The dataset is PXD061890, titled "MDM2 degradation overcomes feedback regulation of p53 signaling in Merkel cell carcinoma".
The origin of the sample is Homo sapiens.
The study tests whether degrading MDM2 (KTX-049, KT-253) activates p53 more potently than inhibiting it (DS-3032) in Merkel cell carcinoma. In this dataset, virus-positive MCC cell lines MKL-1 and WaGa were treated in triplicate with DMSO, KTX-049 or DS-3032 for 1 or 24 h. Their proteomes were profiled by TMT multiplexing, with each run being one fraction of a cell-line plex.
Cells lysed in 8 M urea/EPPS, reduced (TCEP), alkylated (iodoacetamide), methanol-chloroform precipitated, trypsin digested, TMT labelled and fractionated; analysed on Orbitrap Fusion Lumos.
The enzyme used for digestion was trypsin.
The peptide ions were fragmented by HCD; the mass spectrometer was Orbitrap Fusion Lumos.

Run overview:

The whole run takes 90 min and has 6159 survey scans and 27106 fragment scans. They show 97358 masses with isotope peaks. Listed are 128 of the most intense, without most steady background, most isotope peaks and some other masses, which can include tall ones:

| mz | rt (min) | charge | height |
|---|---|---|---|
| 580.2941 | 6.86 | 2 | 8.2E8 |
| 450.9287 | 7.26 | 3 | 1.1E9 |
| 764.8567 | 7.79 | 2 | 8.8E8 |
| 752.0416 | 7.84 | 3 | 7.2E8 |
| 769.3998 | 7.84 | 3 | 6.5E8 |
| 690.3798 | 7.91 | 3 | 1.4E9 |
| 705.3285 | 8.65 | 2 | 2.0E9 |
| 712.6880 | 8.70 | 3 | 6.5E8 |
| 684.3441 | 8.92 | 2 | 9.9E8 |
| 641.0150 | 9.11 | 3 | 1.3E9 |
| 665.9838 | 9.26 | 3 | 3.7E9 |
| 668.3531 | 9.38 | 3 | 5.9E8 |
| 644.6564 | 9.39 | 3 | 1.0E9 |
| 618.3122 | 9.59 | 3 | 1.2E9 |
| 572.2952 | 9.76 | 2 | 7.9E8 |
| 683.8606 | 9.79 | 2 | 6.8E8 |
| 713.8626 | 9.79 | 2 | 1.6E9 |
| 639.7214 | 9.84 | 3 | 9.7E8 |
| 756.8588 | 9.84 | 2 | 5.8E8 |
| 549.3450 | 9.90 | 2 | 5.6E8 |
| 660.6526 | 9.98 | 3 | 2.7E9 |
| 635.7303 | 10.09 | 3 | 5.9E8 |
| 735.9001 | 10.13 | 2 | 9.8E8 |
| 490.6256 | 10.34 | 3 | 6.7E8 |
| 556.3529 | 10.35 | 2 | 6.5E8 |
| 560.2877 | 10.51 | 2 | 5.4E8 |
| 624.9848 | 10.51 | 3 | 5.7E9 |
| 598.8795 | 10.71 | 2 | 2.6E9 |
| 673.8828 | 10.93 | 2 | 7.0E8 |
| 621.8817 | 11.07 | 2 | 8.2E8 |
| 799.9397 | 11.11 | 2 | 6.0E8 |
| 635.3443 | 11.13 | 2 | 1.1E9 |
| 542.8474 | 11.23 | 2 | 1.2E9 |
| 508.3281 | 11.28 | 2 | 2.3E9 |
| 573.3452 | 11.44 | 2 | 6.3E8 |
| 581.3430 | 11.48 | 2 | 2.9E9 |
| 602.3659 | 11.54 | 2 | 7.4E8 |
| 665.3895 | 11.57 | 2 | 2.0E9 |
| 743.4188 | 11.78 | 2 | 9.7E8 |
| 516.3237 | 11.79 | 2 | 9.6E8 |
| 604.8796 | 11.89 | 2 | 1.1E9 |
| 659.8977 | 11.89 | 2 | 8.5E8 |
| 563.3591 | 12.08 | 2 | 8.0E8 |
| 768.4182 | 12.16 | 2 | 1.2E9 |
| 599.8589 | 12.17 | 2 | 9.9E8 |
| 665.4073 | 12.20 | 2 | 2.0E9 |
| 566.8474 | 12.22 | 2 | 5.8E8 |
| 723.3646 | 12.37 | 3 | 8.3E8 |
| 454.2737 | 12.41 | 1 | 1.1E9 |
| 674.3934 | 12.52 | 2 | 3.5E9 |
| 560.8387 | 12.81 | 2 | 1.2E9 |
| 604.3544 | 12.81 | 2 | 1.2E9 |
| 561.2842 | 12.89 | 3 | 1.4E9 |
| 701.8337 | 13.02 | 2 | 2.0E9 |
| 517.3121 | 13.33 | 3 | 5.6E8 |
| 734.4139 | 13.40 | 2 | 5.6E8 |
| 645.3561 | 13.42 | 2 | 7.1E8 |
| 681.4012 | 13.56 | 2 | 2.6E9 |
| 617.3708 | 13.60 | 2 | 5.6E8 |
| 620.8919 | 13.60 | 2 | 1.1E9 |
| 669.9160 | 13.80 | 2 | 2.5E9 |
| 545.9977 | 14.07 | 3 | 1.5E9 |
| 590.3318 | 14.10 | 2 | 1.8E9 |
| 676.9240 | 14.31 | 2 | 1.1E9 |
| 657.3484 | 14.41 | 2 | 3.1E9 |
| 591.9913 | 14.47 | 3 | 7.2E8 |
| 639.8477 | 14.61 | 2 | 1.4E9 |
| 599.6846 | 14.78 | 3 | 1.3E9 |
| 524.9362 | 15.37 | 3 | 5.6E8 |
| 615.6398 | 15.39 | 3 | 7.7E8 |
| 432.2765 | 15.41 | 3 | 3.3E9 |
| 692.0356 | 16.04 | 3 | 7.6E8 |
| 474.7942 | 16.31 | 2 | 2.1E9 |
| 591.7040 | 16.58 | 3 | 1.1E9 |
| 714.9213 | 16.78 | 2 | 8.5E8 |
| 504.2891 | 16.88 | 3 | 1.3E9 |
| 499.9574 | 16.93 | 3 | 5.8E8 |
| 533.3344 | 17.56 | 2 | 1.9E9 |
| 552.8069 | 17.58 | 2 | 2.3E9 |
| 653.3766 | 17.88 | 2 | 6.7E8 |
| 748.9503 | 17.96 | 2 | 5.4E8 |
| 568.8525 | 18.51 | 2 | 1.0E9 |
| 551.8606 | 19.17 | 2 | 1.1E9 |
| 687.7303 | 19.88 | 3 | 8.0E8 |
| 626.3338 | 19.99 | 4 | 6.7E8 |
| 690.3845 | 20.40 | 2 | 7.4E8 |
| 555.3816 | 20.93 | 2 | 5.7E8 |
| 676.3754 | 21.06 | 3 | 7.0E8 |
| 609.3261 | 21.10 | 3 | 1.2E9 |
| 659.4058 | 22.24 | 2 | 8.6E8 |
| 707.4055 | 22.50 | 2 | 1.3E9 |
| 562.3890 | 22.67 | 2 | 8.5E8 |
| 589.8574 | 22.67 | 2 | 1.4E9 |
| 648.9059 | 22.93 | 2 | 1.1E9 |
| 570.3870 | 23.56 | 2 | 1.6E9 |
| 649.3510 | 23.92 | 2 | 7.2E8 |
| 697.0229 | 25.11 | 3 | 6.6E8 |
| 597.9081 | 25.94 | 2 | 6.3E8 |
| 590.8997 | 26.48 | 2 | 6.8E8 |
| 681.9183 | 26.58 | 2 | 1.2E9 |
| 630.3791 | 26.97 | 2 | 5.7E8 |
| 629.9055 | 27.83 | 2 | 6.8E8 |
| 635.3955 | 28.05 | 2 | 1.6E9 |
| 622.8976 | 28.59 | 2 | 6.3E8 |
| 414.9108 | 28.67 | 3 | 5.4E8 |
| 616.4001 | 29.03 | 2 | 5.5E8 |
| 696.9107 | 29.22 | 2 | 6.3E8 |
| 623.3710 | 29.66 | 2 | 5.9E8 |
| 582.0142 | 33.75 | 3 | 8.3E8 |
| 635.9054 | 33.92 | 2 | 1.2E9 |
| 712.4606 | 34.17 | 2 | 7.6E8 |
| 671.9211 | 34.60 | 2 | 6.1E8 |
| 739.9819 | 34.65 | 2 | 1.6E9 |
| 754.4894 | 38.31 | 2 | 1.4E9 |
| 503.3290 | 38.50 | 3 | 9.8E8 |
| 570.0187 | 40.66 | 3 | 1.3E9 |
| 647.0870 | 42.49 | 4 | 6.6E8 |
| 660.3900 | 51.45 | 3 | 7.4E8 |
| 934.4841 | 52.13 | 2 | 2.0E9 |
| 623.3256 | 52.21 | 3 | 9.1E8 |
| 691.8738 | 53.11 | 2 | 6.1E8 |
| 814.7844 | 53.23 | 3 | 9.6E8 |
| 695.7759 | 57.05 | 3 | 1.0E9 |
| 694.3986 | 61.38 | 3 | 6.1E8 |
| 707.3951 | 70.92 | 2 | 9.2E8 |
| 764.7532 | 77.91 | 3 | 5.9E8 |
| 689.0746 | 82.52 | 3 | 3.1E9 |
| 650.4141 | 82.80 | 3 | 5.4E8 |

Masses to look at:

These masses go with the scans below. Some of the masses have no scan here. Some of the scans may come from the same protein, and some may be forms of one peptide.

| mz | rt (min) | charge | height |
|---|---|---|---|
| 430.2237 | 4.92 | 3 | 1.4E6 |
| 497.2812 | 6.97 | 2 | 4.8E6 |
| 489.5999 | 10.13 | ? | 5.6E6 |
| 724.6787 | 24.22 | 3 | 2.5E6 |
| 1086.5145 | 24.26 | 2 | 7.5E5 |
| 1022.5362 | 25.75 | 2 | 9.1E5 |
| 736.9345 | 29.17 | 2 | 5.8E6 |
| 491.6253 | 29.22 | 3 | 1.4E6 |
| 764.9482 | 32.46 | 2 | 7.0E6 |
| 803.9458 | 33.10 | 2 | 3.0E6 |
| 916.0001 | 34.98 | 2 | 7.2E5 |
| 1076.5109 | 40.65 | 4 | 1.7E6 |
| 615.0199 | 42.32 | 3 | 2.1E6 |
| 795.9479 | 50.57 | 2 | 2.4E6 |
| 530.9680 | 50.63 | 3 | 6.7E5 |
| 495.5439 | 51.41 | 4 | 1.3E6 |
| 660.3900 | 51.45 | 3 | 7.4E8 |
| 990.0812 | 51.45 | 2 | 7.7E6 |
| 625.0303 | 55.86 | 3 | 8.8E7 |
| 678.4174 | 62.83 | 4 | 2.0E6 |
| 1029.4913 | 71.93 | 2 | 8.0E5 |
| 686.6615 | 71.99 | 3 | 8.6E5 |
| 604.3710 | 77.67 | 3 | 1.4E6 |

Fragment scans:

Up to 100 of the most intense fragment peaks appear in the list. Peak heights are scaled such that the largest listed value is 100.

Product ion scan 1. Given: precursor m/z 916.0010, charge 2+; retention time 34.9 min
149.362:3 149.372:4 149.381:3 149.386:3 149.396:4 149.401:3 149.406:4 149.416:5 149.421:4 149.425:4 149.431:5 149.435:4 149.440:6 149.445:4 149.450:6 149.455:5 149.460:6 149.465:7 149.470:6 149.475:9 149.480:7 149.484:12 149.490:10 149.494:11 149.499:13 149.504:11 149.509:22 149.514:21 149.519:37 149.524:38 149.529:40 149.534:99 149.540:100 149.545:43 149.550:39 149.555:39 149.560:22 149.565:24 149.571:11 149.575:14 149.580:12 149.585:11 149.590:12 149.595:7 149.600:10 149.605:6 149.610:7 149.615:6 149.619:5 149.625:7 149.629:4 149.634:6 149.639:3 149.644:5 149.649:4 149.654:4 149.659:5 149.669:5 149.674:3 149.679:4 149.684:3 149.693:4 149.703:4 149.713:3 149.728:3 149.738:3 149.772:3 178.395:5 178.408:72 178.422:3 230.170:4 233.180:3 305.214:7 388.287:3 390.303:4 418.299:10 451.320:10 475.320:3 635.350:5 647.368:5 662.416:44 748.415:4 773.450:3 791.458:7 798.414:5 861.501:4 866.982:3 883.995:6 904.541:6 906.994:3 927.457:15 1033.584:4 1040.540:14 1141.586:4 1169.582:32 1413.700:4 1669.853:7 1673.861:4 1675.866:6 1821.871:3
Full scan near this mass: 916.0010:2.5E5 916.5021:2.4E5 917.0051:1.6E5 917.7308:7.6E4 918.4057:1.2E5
Annotated peaks: 662.416 y3 | 1169.582 b7 | 927.457 b5 | 1040.540 b6 | 451.320 y1 | 418.299 b1 | 305.214 whole tag | 791.458 y4 | 904.541 y5 | 635.350 b3 | 798.414 b4 | 390.303 a1 | 1033.584 y6 | 1141.586 a7 | 1413.700 y9 | 475.320 b2 | 906.994 precursor-H2O++ | 773.450 y4-H2O
Proposed peptides:
#1 [TMTpro]-LGC[Carbamidomethyl]YELEPNK[TMTpro]	strong
From: Ubinuclein-2 (UBN2, Q6ZU65)

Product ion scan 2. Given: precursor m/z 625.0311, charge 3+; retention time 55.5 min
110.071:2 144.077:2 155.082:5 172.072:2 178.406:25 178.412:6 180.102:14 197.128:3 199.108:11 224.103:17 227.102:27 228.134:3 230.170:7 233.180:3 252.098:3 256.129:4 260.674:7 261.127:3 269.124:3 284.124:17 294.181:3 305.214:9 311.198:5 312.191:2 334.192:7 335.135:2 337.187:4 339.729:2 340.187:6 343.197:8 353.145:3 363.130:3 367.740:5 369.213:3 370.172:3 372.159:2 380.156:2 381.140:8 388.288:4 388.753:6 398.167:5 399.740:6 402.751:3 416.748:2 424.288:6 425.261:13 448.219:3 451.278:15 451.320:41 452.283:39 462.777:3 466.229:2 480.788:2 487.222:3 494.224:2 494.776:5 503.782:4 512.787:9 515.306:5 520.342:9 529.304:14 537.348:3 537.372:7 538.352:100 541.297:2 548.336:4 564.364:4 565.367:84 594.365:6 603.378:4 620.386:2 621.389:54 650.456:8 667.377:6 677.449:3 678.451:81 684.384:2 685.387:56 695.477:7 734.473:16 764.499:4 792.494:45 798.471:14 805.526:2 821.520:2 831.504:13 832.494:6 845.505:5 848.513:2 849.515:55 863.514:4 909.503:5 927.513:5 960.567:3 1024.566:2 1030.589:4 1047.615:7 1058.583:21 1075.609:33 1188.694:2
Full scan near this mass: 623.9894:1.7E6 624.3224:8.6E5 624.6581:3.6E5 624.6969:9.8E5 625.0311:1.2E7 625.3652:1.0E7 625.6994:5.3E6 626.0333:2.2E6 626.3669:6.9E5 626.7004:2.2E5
Annotated peaks: 538.352 y2 | 565.367 b2 | 678.451 b3 | 685.387 y3 | 849.515 b5 | 621.389 y3-CH4SO | 792.494 b4 | 451.320 y1 | 452.283 b1 | 1075.609 b7 | 227.102 internal-PE | 1058.583 b7-NH3 | 284.124 internal-GPE | 734.473 y4-CH4SO | 798.471 y4 | 831.504 b5-H2O | 199.108 internal-PE-CO | 520.342 y2-H2O | 512.787 y6++ | 305.214 whole tag | 343.197 y3++ | 650.456 a3 | 260.674 y2-H2O++ | 334.192 y3-H2O++ | 1047.615 a7 | 537.372 a2 | 424.288 a1 | 832.494 b5-NH3 | 340.187 internal-PEI | 667.377 y3-H2O | 399.740 y4++ | 927.513 y5 | 367.740 y4-CH4SO++ | 311.198 y3-CH4SO++ | 398.167 internal-NGPE | 155.082 internal-GP | 909.503 y5-H2O | 764.499 a4 | 863.514 y5-CH4SO | 503.782 y6-H2O++ | 960.567 y6-CH4SO | 261.127 internal-IM[Oxidation] | 269.124 internal-NGP | 228.134 internal-IN | 487.222 internal-PEIM[Oxidation] | 480.788 y6-CH4SO++ | 821.520 a5 | 172.072 internal-NG | 541.297 y7++ | 1188.694 b8 | 1024.566 y6 | 144.077 internal-NG-CO
Proposed peptides:
#1 [TMTpro]-FLINGPEIM[Oxidation]SK[TMTpro]	very strong
From: Transitional endoplasmic reticulum ATPase (VCP, P55072)

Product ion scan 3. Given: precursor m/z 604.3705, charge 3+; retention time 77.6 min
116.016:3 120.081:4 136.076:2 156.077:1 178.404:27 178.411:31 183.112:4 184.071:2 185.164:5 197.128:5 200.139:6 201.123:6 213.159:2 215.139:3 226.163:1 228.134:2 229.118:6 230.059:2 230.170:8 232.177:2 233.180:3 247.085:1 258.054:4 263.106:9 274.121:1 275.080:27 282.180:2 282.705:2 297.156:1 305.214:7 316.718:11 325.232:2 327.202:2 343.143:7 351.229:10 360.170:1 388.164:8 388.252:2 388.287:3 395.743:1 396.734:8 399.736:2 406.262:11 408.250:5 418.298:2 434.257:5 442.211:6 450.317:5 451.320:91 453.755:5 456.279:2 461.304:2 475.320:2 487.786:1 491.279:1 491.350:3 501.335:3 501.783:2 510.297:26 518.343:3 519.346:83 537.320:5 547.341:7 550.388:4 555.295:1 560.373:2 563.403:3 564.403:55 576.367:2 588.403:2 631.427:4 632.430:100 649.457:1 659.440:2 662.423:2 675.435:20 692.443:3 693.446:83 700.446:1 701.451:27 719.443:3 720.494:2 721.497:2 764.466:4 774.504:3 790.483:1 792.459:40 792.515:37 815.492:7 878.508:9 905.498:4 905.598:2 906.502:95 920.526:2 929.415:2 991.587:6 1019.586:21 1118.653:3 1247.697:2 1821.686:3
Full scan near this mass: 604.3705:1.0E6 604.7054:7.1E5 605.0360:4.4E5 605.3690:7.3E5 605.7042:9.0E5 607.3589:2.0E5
Annotated peaks: 632.430 b3 | 906.502 b5 | 451.320 y1 | 693.446 y3 | 519.346 b2 | 564.403 y2 | 792.459 b4 | 792.515 y4 | 275.080 internal-C[Carbamidomethyl]N | 1019.586 b6 | 675.435 y3-H2O | 406.262 b1 | 878.508 a5 | 388.164 internal-LC[Carbamidomethyl]N | 305.214 whole tag | 200.139 internal-NL-CO | 229.118 internal-VE | 201.123 internal-VE-CO | 991.587 a6 | 185.164 internal-LV-CO | 764.466 a4 | 501.335 b2-H2O | 491.350 a2 | 1118.653 b7 | 774.504 y4-H2O | 228.134 internal-NL | 282.705 y2++ | 1247.697 b8 | 327.202 internal-NLV | 388.252 y4-NH3++ | 213.159 internal-LV | 905.598 y5 | 274.121 internal-LC[Carbamidomethyl] | 247.085 internal-C[Carbamidomethyl]N-CO | 226.163 y1++
Proposed peptides:
#1 [TMTpro]-TLLC[Carbamidomethyl]NLVEIK[TMTpro]	very strong
From: Ubinuclein-2 (UBN2, Q6ZU65)

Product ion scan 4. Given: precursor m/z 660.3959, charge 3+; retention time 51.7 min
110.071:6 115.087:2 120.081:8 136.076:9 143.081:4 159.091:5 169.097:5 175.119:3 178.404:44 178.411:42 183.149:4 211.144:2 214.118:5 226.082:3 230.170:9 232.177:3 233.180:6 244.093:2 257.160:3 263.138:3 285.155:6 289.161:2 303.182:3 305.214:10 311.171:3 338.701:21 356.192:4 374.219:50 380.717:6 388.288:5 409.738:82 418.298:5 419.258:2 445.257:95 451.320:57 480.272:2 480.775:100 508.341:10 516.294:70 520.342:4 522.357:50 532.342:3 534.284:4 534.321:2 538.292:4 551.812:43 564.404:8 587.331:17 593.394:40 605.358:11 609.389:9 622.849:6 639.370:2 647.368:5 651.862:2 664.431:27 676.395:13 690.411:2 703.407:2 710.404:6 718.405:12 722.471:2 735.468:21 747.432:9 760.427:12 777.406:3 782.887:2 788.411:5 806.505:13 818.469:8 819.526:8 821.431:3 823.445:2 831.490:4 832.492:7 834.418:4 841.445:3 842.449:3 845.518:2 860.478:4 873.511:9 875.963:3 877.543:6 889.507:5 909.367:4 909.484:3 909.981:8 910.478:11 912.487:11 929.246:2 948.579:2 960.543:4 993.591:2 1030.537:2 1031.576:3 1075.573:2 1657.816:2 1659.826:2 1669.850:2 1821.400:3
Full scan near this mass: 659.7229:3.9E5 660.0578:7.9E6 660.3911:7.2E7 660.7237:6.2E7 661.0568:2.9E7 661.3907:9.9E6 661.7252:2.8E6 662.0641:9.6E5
Annotated peaks: 451.320 y1 | 760.427 b5 | 508.341 y2 | 305.214 whole tag | 609.389 y3 | 873.511 b6 | 819.526 y5 | 532.342 b2 | 419.258 b1 | 845.518 a6 | 703.407 b4 | 722.471 y4 | 993.591 y7
Proposed peptides:
#1 [TMTpro]-NIGNGIISSPLTGK[TMTpro]	strong
From: Ubiquitin carboxyl-terminal hydrolase 36 (USP36, Q9P275)

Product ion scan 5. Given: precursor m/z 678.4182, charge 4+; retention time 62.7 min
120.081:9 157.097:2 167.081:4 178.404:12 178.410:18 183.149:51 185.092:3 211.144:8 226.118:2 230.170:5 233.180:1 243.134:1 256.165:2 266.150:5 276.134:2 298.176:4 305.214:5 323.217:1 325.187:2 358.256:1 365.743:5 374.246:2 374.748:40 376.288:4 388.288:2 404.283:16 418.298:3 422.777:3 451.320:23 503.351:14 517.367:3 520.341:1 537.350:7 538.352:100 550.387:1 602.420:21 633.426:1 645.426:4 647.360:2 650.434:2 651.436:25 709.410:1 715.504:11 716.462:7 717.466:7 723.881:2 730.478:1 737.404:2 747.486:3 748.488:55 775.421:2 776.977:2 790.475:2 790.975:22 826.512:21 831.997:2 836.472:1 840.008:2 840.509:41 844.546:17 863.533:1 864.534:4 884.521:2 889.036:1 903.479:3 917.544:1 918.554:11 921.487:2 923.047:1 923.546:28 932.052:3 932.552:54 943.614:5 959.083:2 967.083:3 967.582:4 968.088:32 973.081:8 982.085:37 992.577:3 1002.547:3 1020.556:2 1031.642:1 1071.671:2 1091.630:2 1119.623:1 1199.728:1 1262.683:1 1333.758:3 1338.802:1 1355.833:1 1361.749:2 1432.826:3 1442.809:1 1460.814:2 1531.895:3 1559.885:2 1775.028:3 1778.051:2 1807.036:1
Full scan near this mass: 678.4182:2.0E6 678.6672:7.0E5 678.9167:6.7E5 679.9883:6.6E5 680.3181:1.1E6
Annotated peaks: 538.352 y2 | 748.488 y4 | 932.552 b14++ | 183.149 internal-PI-CO | 840.509 b12++ | 374.748 y4++ | 982.085 b15++ | 923.546 b14-H2O++ | 651.436 y3 | 451.320 y1 | 790.975 b11++ | 602.420 b3 | 844.546 b5 | 404.283 b1 | 503.351 b2 | 715.504 b4 | 211.144 internal-PI | 973.081 b15-H2O++ | 943.614 b6 | 365.743 y4-H2O++ | 305.214 whole tag | 167.081 internal-PS-H2O | 376.288 a1 | 298.176 internal-PIS | 185.092 internal-PS | 325.187 internal-PQV | 226.118 internal-PQ | 831.997 b12-NH3++ | 1071.671 b7 | 157.097 internal-PS-CO | 884.521 y13++ | 889.036 b13++ | 243.134 internal-LE | 1355.833 b9 | 1338.802 b9-NH3 | 520.341 y2-H2O | 730.478 y4-H2O | 633.426 y3-H2O | 1031.642 y7 | 1199.728 b8
Proposed peptides:
#1 [TMTpro]-VVVLEVQQRPQVPSVPISK[TMTpro]	very strong
From: Ubiquitin carboxyl-terminal hydrolase 19 (USP19, O94966)

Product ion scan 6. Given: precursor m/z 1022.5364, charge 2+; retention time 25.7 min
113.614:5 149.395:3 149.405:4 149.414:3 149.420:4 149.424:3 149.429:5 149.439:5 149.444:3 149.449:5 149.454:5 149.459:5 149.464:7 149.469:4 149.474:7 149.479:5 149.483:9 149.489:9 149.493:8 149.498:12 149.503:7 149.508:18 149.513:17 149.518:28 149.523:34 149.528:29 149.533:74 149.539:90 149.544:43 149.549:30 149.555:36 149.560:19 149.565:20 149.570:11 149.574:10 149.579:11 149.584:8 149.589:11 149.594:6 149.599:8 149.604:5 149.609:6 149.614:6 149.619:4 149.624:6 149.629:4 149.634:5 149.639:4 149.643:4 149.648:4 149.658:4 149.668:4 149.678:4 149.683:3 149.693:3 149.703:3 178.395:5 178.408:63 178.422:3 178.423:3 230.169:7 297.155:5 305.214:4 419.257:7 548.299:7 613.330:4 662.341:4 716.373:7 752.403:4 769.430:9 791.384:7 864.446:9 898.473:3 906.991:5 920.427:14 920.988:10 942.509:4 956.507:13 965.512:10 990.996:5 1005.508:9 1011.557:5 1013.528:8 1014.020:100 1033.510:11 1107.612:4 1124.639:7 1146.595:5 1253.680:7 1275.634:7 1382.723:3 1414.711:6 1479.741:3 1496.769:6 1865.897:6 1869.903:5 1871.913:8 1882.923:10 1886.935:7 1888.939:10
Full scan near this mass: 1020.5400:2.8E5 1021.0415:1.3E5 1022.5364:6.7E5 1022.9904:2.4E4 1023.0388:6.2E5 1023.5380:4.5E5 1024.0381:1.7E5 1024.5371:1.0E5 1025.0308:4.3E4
Annotated peaks: 1014.020 precursor-NH3++ | 920.427 b5 | 956.507 b14++ | 1033.510 b6 | 920.988 b13++ | 864.446 b12++ | 769.430 y7 | 1013.528 precursor-H2O++ | 1124.639 y10 | 419.257 b1 | 548.299 b2 | 716.373 b9++ | 791.384 b4 | 1275.634 b8 | 1253.680 y11 | 1414.711 b9-NH3 | 1496.769 y13 | 1146.595 b7 | 1011.557 y9 | 297.155 internal-PAQ | 662.341 b3 | 613.330 y6 | 752.403 y7-NH3 | 1107.612 y10-NH3 | 305.214 whole tag | 898.473 y8 | 1479.741 y13-NH3 | 1382.723 y12
Proposed peptides:
#1 [TMTpro]-NENEEILERPAQLAN	very strong
From: LIM domain and actin-binding protein 1 (LIMA1, Q9UHB6)

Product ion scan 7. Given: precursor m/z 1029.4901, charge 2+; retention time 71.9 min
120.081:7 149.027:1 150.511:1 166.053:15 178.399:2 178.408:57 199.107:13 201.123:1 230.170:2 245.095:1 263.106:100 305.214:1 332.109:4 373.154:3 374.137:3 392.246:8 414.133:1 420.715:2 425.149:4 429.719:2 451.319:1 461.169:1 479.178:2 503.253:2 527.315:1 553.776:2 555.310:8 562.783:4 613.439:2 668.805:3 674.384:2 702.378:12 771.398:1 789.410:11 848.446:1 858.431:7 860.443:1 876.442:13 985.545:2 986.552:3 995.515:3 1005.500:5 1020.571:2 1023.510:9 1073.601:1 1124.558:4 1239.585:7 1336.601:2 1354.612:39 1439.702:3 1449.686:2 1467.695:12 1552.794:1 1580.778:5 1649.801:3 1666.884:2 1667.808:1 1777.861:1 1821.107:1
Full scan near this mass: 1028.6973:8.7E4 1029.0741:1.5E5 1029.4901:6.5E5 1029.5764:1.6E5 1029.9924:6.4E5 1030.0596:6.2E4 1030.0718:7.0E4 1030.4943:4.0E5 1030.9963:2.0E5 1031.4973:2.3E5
Annotated peaks: 263.106 y2 | 1354.612 b9 | 166.053 y1 | 199.107 y2-CH4SO | 876.442 b5 | 702.378 b3 | 1467.695 b10 | 789.410 b4 | 1023.510 b6 | 555.310 b2 | 392.246 b1 | 1239.585 b8 | 858.431 b5-H2O | 120.081 F immonium | 1005.500 b6-H2O | 1580.778 b11 | 1124.558 b7 | 332.109 internal-TDD | 1439.702 a10 | 373.154 y3-H2O | 995.515 a6 | 1649.801 b12-H2O | 374.137 y3-NH3 | 1336.601 b9-H2O | 674.384 a3 | 479.178 internal-FTDD | 1449.686 b10-H2O | 461.169 y4-NH3 | 305.214 whole tag | 771.398 b4-H2O | 201.123 internal-IS | 245.095 y2-H2O | 1667.808 b12 | 527.315 a2 | 1777.861 b13-H2O | 848.446 a5 | 1552.794 a11
Proposed peptides:
#1 [TMTpro]-SYFSSFTDDIISQPM[Oxidation]	very strong
From: Mitochondrial import receptor subunit TOM70 (TOMM70, O94826)

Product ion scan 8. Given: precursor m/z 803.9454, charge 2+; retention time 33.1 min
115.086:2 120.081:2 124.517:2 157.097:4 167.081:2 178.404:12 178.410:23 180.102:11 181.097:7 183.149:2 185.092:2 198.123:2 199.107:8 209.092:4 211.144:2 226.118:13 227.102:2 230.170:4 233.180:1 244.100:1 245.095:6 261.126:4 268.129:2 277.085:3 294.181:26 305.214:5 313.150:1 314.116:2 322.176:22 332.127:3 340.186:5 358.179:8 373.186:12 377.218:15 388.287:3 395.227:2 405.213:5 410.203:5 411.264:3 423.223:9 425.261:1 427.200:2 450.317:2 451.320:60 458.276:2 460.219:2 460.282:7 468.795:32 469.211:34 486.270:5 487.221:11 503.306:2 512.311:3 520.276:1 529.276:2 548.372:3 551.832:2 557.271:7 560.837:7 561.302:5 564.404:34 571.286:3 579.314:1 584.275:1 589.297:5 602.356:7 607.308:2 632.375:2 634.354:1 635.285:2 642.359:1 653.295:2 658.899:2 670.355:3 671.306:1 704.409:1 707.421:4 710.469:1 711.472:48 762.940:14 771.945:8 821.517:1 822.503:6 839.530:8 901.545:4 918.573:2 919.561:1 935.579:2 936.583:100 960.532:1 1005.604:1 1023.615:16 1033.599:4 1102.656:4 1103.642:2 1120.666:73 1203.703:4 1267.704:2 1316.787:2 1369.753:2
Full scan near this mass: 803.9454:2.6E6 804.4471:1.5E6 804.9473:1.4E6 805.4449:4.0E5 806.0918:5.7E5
Annotated peaks: 936.583 y5 | 1120.666 y7 | 451.320 y1 | 711.472 y3 | 469.211 b4-H2O | 564.404 y2 | 468.795 y5++ | 322.176 b3-H2O | 1023.615 y6 | 226.118 internal-PQ | 373.186 internal-PQF | 487.221 b4 | 423.223 b4-CH4SO | 771.945 precursor-CH4SO++ | 358.179 internal-PLM[Oxidation] | 839.530 y4 | 199.107 a2 | 602.356 y8-CH4SO++ | 560.837 y7++ | 557.271 internal-PSPQF | 460.282 y5-NH3++ | 245.095 internal-M[Oxidation]P | 822.503 y4-NH3 | 340.186 b3 | 486.270 internal-PQFI | 410.203 internal-PSPQ | 305.214 whole tag | 157.097 internal-PS-CO | 261.126 internal-LM[Oxidation] | 1102.656 y7-H2O | 1203.703 y8-CH4SO | 209.092 b2-H2O | 332.127 internal-M[Oxidation]PS | 670.355 internal-PSPQFI | 512.311 y6++ | 183.149 internal-PL-CO | 653.295 b6-H2O | 1103.642 y7-NH3 | 167.081 internal-PS-H2O | 198.123 internal-PQ-CO | 185.092 internal-PS | 607.308 b6-CH4SO | 314.116 internal-M[Oxidation]PS-H2O | 503.306 y6-H2O++ | 227.102 b2 | 460.219 internal-SPQF | 1316.787 y9-CH4SO | 211.144 internal-PL | 120.081 F immonium | 1267.704 y8 | 551.832 y7-H2O++ | 671.306 b6 | 634.354 y8++ | 1005.604 y6-H2O | 520.276 b5-CH4SO | 919.561 y5-NH3 | 821.517 y4-H2O | 313.150 internal-SPQ | 584.275 b5
Proposed peptides:
#1 EPLM[Oxidation]PSPQFIK[TMTpro]	very strong
From: Mitochondrial import receptor subunit TOM70 (TOMM70, O94826)

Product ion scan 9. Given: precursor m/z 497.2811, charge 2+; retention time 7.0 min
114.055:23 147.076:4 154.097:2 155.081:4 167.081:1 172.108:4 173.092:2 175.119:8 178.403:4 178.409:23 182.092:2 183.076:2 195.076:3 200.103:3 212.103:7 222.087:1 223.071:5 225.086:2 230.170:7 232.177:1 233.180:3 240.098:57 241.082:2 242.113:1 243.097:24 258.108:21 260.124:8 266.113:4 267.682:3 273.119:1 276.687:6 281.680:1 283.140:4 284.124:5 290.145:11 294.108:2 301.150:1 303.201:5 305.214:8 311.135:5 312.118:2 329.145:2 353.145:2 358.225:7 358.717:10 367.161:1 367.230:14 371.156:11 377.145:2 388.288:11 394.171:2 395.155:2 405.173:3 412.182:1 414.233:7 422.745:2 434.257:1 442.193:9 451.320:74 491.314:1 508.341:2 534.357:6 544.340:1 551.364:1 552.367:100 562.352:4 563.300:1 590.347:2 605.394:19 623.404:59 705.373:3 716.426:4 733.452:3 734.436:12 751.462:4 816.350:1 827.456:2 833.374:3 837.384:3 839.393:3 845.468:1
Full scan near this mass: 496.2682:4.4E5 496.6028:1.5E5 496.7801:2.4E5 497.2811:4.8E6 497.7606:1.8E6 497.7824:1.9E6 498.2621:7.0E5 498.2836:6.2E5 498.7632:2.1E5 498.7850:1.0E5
Annotated peaks: none made
Proposed peptides: no peptide assigned

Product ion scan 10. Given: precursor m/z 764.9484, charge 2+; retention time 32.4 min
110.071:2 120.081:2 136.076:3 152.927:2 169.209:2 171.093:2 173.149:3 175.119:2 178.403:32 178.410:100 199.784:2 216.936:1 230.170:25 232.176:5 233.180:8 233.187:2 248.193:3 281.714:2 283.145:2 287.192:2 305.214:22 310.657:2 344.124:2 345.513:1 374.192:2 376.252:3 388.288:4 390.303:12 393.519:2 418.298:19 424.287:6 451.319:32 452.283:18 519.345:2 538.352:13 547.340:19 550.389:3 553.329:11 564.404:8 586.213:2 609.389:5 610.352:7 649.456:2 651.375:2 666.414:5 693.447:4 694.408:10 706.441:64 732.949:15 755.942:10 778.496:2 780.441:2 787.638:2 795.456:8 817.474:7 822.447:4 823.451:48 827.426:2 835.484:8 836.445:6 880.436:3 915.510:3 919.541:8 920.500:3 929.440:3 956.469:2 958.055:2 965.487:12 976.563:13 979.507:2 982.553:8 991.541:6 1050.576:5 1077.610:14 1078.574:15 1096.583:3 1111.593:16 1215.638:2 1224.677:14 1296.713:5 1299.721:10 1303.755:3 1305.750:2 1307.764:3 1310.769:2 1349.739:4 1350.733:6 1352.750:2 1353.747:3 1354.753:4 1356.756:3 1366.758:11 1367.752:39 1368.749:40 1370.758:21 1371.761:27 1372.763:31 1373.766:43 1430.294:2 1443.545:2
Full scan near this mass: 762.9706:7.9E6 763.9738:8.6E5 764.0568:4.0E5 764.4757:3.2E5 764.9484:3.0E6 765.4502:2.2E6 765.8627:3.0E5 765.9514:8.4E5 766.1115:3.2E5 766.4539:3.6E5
Annotated peaks: 706.441 y4 | 823.451 b4 | 451.319 y1 | 305.214 whole tag | 418.298 b1 | 547.340 b2 | 1111.593 y7 | 1078.574 b7 | 538.352 y2 | 390.303 a1 | 694.408 b3 | 755.942 precursor-H2O++ | 982.553 y6 | 835.484 y5 | 795.456 a4 | 817.474 y5-H2O | 991.541 b6 | 1050.576 a7 | 609.389 y3 | 666.414 a3 | 920.500 b5 | 519.345 a2 | 120.081 F immonium
Proposed peptides:
#1 [TMTpro]-IEFEPASK[TMTpro]	very strong
From: Ubiquitin carboxyl-terminal hydrolase 36 (USP36, Q9P275)

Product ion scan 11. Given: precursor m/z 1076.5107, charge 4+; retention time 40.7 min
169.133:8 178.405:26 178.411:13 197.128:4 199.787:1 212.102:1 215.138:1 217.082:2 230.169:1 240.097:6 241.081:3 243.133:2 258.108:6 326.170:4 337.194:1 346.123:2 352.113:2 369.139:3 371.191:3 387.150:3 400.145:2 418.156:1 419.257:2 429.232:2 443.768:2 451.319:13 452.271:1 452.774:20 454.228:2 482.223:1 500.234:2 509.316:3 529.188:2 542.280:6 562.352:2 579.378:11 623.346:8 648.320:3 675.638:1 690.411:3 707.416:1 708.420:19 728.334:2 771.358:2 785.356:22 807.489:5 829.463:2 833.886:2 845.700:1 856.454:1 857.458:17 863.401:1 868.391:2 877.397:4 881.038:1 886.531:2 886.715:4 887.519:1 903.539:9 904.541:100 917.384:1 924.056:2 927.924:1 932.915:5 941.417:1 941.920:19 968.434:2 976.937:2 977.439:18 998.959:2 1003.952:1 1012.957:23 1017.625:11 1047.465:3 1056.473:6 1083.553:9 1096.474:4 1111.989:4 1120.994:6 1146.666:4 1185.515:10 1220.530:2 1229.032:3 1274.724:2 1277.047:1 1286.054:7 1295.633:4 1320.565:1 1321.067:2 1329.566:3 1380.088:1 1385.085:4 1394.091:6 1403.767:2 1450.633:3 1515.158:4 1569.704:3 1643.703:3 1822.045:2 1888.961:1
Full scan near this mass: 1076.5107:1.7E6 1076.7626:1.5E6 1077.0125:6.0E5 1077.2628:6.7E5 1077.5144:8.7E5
Annotated peaks: 904.541 y5 | 1012.957 b16++ | 785.356 b11++ | 452.774 y5++ | 941.920 b14++ | 708.420 y3 | 977.439 b15++ | 857.458 b5 | 451.319 y1 | 579.378 y2 | 1017.625 y6 | 1185.515 b19++ | 1083.553 b7 | 169.133 internal-PV-CO | 623.346 b3 | 1286.054 b21++ | 1120.994 b18++ | 258.108 internal-EQ | 240.097 internal-EQ-H2O | 1056.473 b17++ | 1394.091 b23++ | 542.280 b7++ | 932.915 b14-H2O++ | 807.489 y4 | 1146.666 y7 | 326.170 internal-PVE | 197.128 internal-PV | 1295.633 b9 | 877.397 b13++ | 1385.085 b23-H2O++ | 1515.158 b25++ | 1111.989 b18-H2O++ | 369.139 internal-EQE-H2O | 1569.704 b11 | 648.320 b9++ | 387.150 internal-EQE | 371.191 internal-IEQ | 509.316 y6++ | 1450.633 b24++ | 690.411 y3-H2O | 1047.465 b17-H2O++ | 1643.703 b27++ | 1329.566 b22++ | 1229.032 b20++ | 562.352 y2-NH3 | 1321.067 b22-NH3++ | 886.531 y5-H2O | 454.228 internal-PVEQ | 500.234 internal-EIEQ | 728.334 b10++ | 829.463 a5 | 868.391 b13-H2O++ | 346.123 internal-SEE | 1274.724 y8 | 1403.767 y9 | 443.768 y5-H2O++ | 419.257 b1 | 217.082 internal-SE | 429.232 b5++ | 243.133 internal-EI | 968.434 b15-H2O++ | 833.886 b12++ | 1277.047 b21-H2O++ | 212.102 internal-NP | 887.519 y5-NH3 | 418.156 internal-ESNS | 1003.952 b16-H2O++ | 215.138 internal-EI-CO | 1320.565 b22-H2O++
Proposed peptides:
#1 [TMTpro]-NGFPHPEPDC[Carbamidomethyl]NPSEAASEESNSEIEQEIPVEQK[TMTpro]	very strong
From: Nucleolar RNA helicase 2 (DDX21, Q9NR30)

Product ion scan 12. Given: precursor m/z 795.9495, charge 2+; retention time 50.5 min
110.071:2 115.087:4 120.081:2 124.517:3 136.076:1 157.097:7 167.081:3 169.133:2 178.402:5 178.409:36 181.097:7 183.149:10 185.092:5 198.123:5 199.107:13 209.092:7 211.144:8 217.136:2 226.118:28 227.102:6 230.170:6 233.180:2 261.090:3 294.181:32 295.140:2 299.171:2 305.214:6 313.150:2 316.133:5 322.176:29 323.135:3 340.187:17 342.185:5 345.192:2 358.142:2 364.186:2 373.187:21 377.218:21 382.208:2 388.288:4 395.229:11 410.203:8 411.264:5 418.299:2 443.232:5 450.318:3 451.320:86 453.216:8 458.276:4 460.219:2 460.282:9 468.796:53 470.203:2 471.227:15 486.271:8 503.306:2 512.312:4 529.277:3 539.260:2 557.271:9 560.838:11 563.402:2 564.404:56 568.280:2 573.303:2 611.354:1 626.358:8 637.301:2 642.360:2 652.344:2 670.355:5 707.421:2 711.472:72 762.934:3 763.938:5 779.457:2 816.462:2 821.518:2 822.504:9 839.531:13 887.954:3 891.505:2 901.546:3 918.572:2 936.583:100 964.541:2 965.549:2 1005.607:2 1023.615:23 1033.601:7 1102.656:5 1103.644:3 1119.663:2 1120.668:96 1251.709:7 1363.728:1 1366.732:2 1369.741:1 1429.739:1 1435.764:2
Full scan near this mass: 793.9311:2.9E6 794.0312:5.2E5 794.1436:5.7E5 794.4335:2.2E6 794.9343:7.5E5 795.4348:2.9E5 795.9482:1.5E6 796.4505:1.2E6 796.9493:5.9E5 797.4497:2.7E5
Compared with scan 8, the neutral mass is about 15.99 Da lighter. Recurring here: scan 8's y3, y4, y5, y5++, y6, y6++, y7 and y7++. Shifted by that mass, divided by the ion's charge: scan 8's b4 to 471.227, b5 to 568.280, y8 to 1251.709, y8++ to 626.358.
Annotated peaks: 936.583 y5 | 1120.668 y7 | 451.320 y1 | 711.472 y3 | 564.404 y2 | 468.796 y5++ | 322.176 b3-H2O | 226.118 internal-PQ | 1023.615 y6 | 373.187 internal-PQF | 340.187 b3 | 471.227 b4 | 199.107 a2 | 839.531 y4 | 560.838 y7++ | 183.149 internal-PL-CO | 557.271 internal-PSPQF | 460.282 y5-NH3++ | 822.504 y4-NH3 | 211.144 internal-PL | 410.203 internal-PSPQ | 486.271 internal-PQFI | 626.358 y8++ | 453.216 b4-H2O | 157.097 internal-PS-CO | 209.092 b2-H2O | 1251.709 y8 | 227.102 b2 | 305.214 whole tag | 316.133 internal-MPS | 670.355 internal-PSPQFI | 1102.656 y7-H2O | 185.092 internal-PS | 443.232 a4 | 342.185 internal-PLM | 198.123 internal-PQ-CO | 512.312 y6++ | 167.081 internal-PS-H2O | 1103.644 y7-NH3 | 460.219 internal-SPQF | 1005.607 y6-H2O | 120.081 F immonium | 637.301 b6-H2O | 503.306 y6-H2O++ | 821.518 y4-H2O | 295.140 internal-SPQ-H2O | 568.280 b5 | 313.150 internal-SPQ
Proposed peptides:
#1 EPLMPSPQFIK[TMTpro]	very strong
From: Mitochondrial import receptor subunit TOM70 (TOMM70, O94826)

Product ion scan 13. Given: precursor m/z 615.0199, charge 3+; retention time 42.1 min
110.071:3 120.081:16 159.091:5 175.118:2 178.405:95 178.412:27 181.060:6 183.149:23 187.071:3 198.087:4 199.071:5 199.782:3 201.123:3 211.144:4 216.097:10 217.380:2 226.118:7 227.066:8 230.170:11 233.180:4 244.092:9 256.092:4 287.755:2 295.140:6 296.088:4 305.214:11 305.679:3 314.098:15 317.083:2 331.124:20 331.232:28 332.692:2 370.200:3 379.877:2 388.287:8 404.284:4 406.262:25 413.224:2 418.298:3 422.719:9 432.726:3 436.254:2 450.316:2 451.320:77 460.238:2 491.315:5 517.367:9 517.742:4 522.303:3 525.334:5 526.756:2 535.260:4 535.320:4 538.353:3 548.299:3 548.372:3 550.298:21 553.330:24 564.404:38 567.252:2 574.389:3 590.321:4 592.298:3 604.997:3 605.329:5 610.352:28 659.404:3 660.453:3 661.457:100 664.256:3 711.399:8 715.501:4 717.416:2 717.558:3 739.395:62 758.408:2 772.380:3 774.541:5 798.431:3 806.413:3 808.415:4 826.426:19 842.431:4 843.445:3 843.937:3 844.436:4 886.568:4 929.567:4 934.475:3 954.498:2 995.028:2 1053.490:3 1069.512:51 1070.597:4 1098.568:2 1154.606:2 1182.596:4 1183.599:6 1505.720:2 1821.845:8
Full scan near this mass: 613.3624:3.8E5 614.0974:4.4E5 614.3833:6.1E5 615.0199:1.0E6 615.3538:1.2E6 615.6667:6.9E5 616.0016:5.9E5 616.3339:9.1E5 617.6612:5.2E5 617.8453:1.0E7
Annotated peaks: 661.457 y3 | 451.320 y1 | 739.395 b4 | 1069.512 b7 | 564.404 y2 | 331.232 y3++ | 610.352 b3 | 406.262 b1 | 553.330 b2 | 183.149 internal-LP-CO | 331.124 internal-SQD | 826.426 b5 | 120.081 F immonium | 305.214 whole tag | 216.097 internal-SQ | 244.092 internal-QD | 711.399 a4 | 774.541 y4 | 525.334 a2 | 808.415 b5-H2O | 198.087 internal-SQ-H2O | 1182.596 b8 | 535.320 b2-H2O | 211.144 internal-LP | 798.431 a5 | 187.071 internal-GE | 1154.606 a8
Proposed peptides:
#1 [TMTpro]-TFGESQDLPLK[TMTpro]	very strong
From: Transcription regulator protein BACH1 (BACH1, O14867)

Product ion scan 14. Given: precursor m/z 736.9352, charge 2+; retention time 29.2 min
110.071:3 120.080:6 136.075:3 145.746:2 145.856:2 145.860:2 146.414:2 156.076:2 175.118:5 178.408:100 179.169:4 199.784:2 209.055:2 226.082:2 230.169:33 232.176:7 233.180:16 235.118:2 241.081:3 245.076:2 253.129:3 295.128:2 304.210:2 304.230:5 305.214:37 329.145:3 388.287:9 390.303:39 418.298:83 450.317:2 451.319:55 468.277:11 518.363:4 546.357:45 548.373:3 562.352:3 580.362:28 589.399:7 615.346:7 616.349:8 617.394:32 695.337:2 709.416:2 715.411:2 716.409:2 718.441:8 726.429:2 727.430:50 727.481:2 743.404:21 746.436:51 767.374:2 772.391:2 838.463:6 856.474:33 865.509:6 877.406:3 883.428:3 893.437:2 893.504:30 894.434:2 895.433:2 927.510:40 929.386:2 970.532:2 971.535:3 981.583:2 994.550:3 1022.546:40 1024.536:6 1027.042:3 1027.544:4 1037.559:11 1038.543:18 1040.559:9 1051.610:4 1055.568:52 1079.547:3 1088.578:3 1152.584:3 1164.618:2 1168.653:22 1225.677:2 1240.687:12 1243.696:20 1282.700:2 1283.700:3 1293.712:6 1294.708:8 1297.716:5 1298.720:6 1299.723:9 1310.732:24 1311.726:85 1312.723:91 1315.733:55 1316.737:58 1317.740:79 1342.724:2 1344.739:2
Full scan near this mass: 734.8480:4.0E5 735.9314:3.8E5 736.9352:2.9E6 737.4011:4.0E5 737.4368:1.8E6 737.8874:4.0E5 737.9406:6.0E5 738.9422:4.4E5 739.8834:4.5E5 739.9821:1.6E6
Annotated peaks: 418.298 b1 | 451.319 y1 | 1055.568 y6 | 746.436 b4 | 727.430 y3 | 546.357 b2 | 1022.546 b6 | 927.510 y5 | 390.303 a1 | 305.214 whole tag | 856.474 y4 | 617.394 b3 | 893.504 b5 | 580.362 y2 | 1038.543 y6-NH3 | 1037.559 y6-H2O | 718.441 a4 | 589.399 a3 | 865.509 a5 | 120.080 F immonium | 838.463 y4-H2O | 518.363 a2 | 994.550 a6 | 329.145 internal-QAE | 562.352 y2-H2O | 709.416 y3-H2O
Proposed peptides:
#1 [TMTpro]-IQAEFEK[TMTpro]	very strong
From: Splicing factor 3A subunit 3 (SF3A3, Q12874)

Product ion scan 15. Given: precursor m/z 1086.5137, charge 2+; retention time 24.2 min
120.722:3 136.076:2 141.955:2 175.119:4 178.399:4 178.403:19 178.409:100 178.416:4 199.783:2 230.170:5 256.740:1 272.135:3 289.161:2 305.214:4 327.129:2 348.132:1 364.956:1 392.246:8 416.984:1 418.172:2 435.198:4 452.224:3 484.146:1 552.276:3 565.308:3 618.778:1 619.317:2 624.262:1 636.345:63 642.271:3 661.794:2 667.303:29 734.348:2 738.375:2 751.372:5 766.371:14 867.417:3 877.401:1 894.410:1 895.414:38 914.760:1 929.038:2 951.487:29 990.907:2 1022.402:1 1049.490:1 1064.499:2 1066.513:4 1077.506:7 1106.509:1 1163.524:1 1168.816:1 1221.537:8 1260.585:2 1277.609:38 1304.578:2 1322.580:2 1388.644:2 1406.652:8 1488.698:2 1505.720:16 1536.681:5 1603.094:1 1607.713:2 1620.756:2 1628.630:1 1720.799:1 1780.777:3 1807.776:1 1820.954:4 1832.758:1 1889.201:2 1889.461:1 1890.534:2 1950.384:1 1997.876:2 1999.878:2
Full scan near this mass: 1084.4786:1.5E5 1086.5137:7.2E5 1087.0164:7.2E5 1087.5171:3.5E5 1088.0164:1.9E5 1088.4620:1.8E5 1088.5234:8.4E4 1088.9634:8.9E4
Annotated peaks: 636.345 y5 | 1277.609 y11 | 895.414 b5 | 951.487 y8 | 667.303 b3 | 1505.720 y13 | 766.371 b4 | 1221.537 b8 | 1406.652 y12 | 392.246 b1 | 1077.506 precursor-H2O++ | 1536.681 b11 | 751.372 y6 | 305.214 whole tag | 175.119 y1 | 435.198 y3-NH3 | 1066.513 y9 | 272.135 y2-NH3 | 452.224 y3 | 565.308 y4 | 867.417 a5 | 642.271 internal-PNDTVD | 552.276 b2 | 1780.777 y15 | 734.348 y6-NH3 | 289.161 y2 | 1620.756 y14 | 738.375 a4 | 1388.644 y12-H2O | 1304.578 b9-H2O | 327.129 internal-PND | 1607.713 b12 | 619.317 y5-NH3 | 136.076 Y immonium | 1260.585 y11-NH3 | 1322.580 b9 | 1488.698 y13-NH3 | 1106.509 b7 | 1163.524 y10-NH3 | 1720.799 b13 | 1049.490 y9-NH3 | 877.401 b5-H2O
Proposed peptides:
#1 [TMTpro]-SC[Carbamidomethyl]DVEPNDTVDALYNR	very strong
From: Mitochondrial 10-formyltetrahydrofolate dehydrogenase (ALDH1L2, Q3SY69)

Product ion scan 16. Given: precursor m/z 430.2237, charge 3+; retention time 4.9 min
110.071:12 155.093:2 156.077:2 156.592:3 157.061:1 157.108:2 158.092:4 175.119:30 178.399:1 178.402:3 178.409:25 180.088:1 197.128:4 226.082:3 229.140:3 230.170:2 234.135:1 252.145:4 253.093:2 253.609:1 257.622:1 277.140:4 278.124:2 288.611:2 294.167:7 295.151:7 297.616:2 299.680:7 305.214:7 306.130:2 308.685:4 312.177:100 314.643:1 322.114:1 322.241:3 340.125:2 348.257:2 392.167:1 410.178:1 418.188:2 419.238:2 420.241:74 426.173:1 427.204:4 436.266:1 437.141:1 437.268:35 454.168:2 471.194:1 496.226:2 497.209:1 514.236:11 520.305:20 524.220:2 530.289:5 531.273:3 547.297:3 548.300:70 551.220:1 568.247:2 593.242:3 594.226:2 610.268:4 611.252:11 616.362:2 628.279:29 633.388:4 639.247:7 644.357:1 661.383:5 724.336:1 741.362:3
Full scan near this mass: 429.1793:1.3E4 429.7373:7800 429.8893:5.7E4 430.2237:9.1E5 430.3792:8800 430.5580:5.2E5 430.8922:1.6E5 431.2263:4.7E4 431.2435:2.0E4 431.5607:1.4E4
Annotated peaks: 312.177 y2 | 420.241 b1 | 548.300 b2 | 175.119 y1 | 628.279 y5 | 520.305 a2 | 110.071 H immonium | 611.252 y5-NH3 | 514.236 y4 | 294.167 y2-H2O | 295.151 y2-NH3 | 305.214 whole tag | 530.289 b2-H2O | 661.383 b3 | 158.092 y1-NH3 | 610.268 y5-H2O | 633.388 a3 | 427.204 y3 | 156.592 y2++ | 531.273 b2-NH3 | 741.362 y6 | 454.168 internal-NSDH | 496.226 y4-H2O | 340.125 internal-SDH | 253.093 internal-DH | 157.108 y1-H2O | 306.130 y5-NH3++ | 257.622 y4++ | 724.336 y6-NH3 | 644.357 b3-NH3 | 314.643 y5++ | 322.114 internal-SDH-H2O | 410.178 y3-NH3 | 497.209 y4-NH3
Proposed peptides:
#1 [TMTpro]-DQINSDHR	very strong
From: Splicing factor 3A subunit 3 (SF3A3, Q12874)

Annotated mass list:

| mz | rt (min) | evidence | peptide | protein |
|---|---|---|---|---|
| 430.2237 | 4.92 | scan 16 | [TMTpro]-DQINSDHR | SF3A3 |
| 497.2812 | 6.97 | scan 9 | unassigned | - |
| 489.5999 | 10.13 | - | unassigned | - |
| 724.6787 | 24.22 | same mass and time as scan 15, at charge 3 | [TMTpro]-SC[Carbamidomethyl]DVEPNDTVDALYNR | ALDH1L2 |
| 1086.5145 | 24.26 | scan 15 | [TMTpro]-SC[Carbamidomethyl]DVEPNDTVDALYNR | ALDH1L2 |
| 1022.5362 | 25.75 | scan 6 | [TMTpro]-NENEEILERPAQLAN | LIMA1 |
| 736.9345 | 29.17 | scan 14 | [TMTpro]-IQAEFEK[TMTpro] | SF3A3 |
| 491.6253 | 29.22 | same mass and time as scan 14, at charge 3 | [TMTpro]-IQAEFEK[TMTpro] | SF3A3 |
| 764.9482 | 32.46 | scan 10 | [TMTpro]-IEFEPASK[TMTpro] | USP36 |
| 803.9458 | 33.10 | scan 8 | EPLM[Oxidation]PSPQFIK[TMTpro] | TOMM70 |
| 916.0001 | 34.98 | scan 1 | [TMTpro]-LGC[Carbamidomethyl]YELEPNK[TMTpro] | UBN2 |
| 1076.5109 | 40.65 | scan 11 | [TMTpro]-NGFPHPEPDC[Carbamidomethyl]NPSEAASEESNSEIEQEIPVEQK[TMTpro] | DDX21 |
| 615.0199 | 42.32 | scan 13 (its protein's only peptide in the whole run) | [TMTpro]-TFGESQDLPLK[TMTpro] | BACH1 (rests on one peptide) |
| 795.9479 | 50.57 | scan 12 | EPLMPSPQFIK[TMTpro] | TOMM70 |
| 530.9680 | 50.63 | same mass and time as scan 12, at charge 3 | EPLMPSPQFIK[TMTpro] | TOMM70 |
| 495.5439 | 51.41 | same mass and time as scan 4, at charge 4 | [TMTpro]-NIGNGIISSPLTGK[TMTpro] | USP36 |
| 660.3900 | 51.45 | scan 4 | [TMTpro]-NIGNGIISSPLTGK[TMTpro] | USP36 |
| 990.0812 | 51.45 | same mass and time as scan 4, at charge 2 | [TMTpro]-NIGNGIISSPLTGK[TMTpro] | USP36 |
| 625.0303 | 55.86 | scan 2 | [TMTpro]-FLINGPEIM[Oxidation]SK[TMTpro] | VCP |
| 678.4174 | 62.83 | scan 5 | [TMTpro]-VVVLEVQQRPQVPSVPISK[TMTpro] | USP19 |
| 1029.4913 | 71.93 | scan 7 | [TMTpro]-SYFSSFTDDIISQPM[Oxidation] | TOMM70 |
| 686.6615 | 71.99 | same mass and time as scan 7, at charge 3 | [TMTpro]-SYFSSFTDDIISQPM[Oxidation] | TOMM70 |
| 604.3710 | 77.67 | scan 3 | [TMTpro]-TLLC[Carbamidomethyl]NLVEIK[TMTpro] | UBN2 |

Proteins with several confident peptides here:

- Scans 1 and 3: 2 peptides of Ubinuclein-2 (UBN2, Q6ZU65). These scans cover residues 611-630 of its 1347 residues.
- Scans 4 and 10: 2 peptides of Ubiquitin carboxyl-terminal hydrolase 36 (USP36, Q9P275). These scans cover residues 40-47 and 456-469 of its 1123 residues.
- Scans 7, 8 and 12: 2 peptides of Mitochondrial import receptor subunit TOM70 (TOMM70, O94826). These scans cover residues 248-273 of its 608 residues.
- Scans 14 and 16: 2 peptides of Splicing factor 3A subunit 3 (SF3A3, Q12874). These scans cover residues 35-42 and 213-219 of its 501 residues.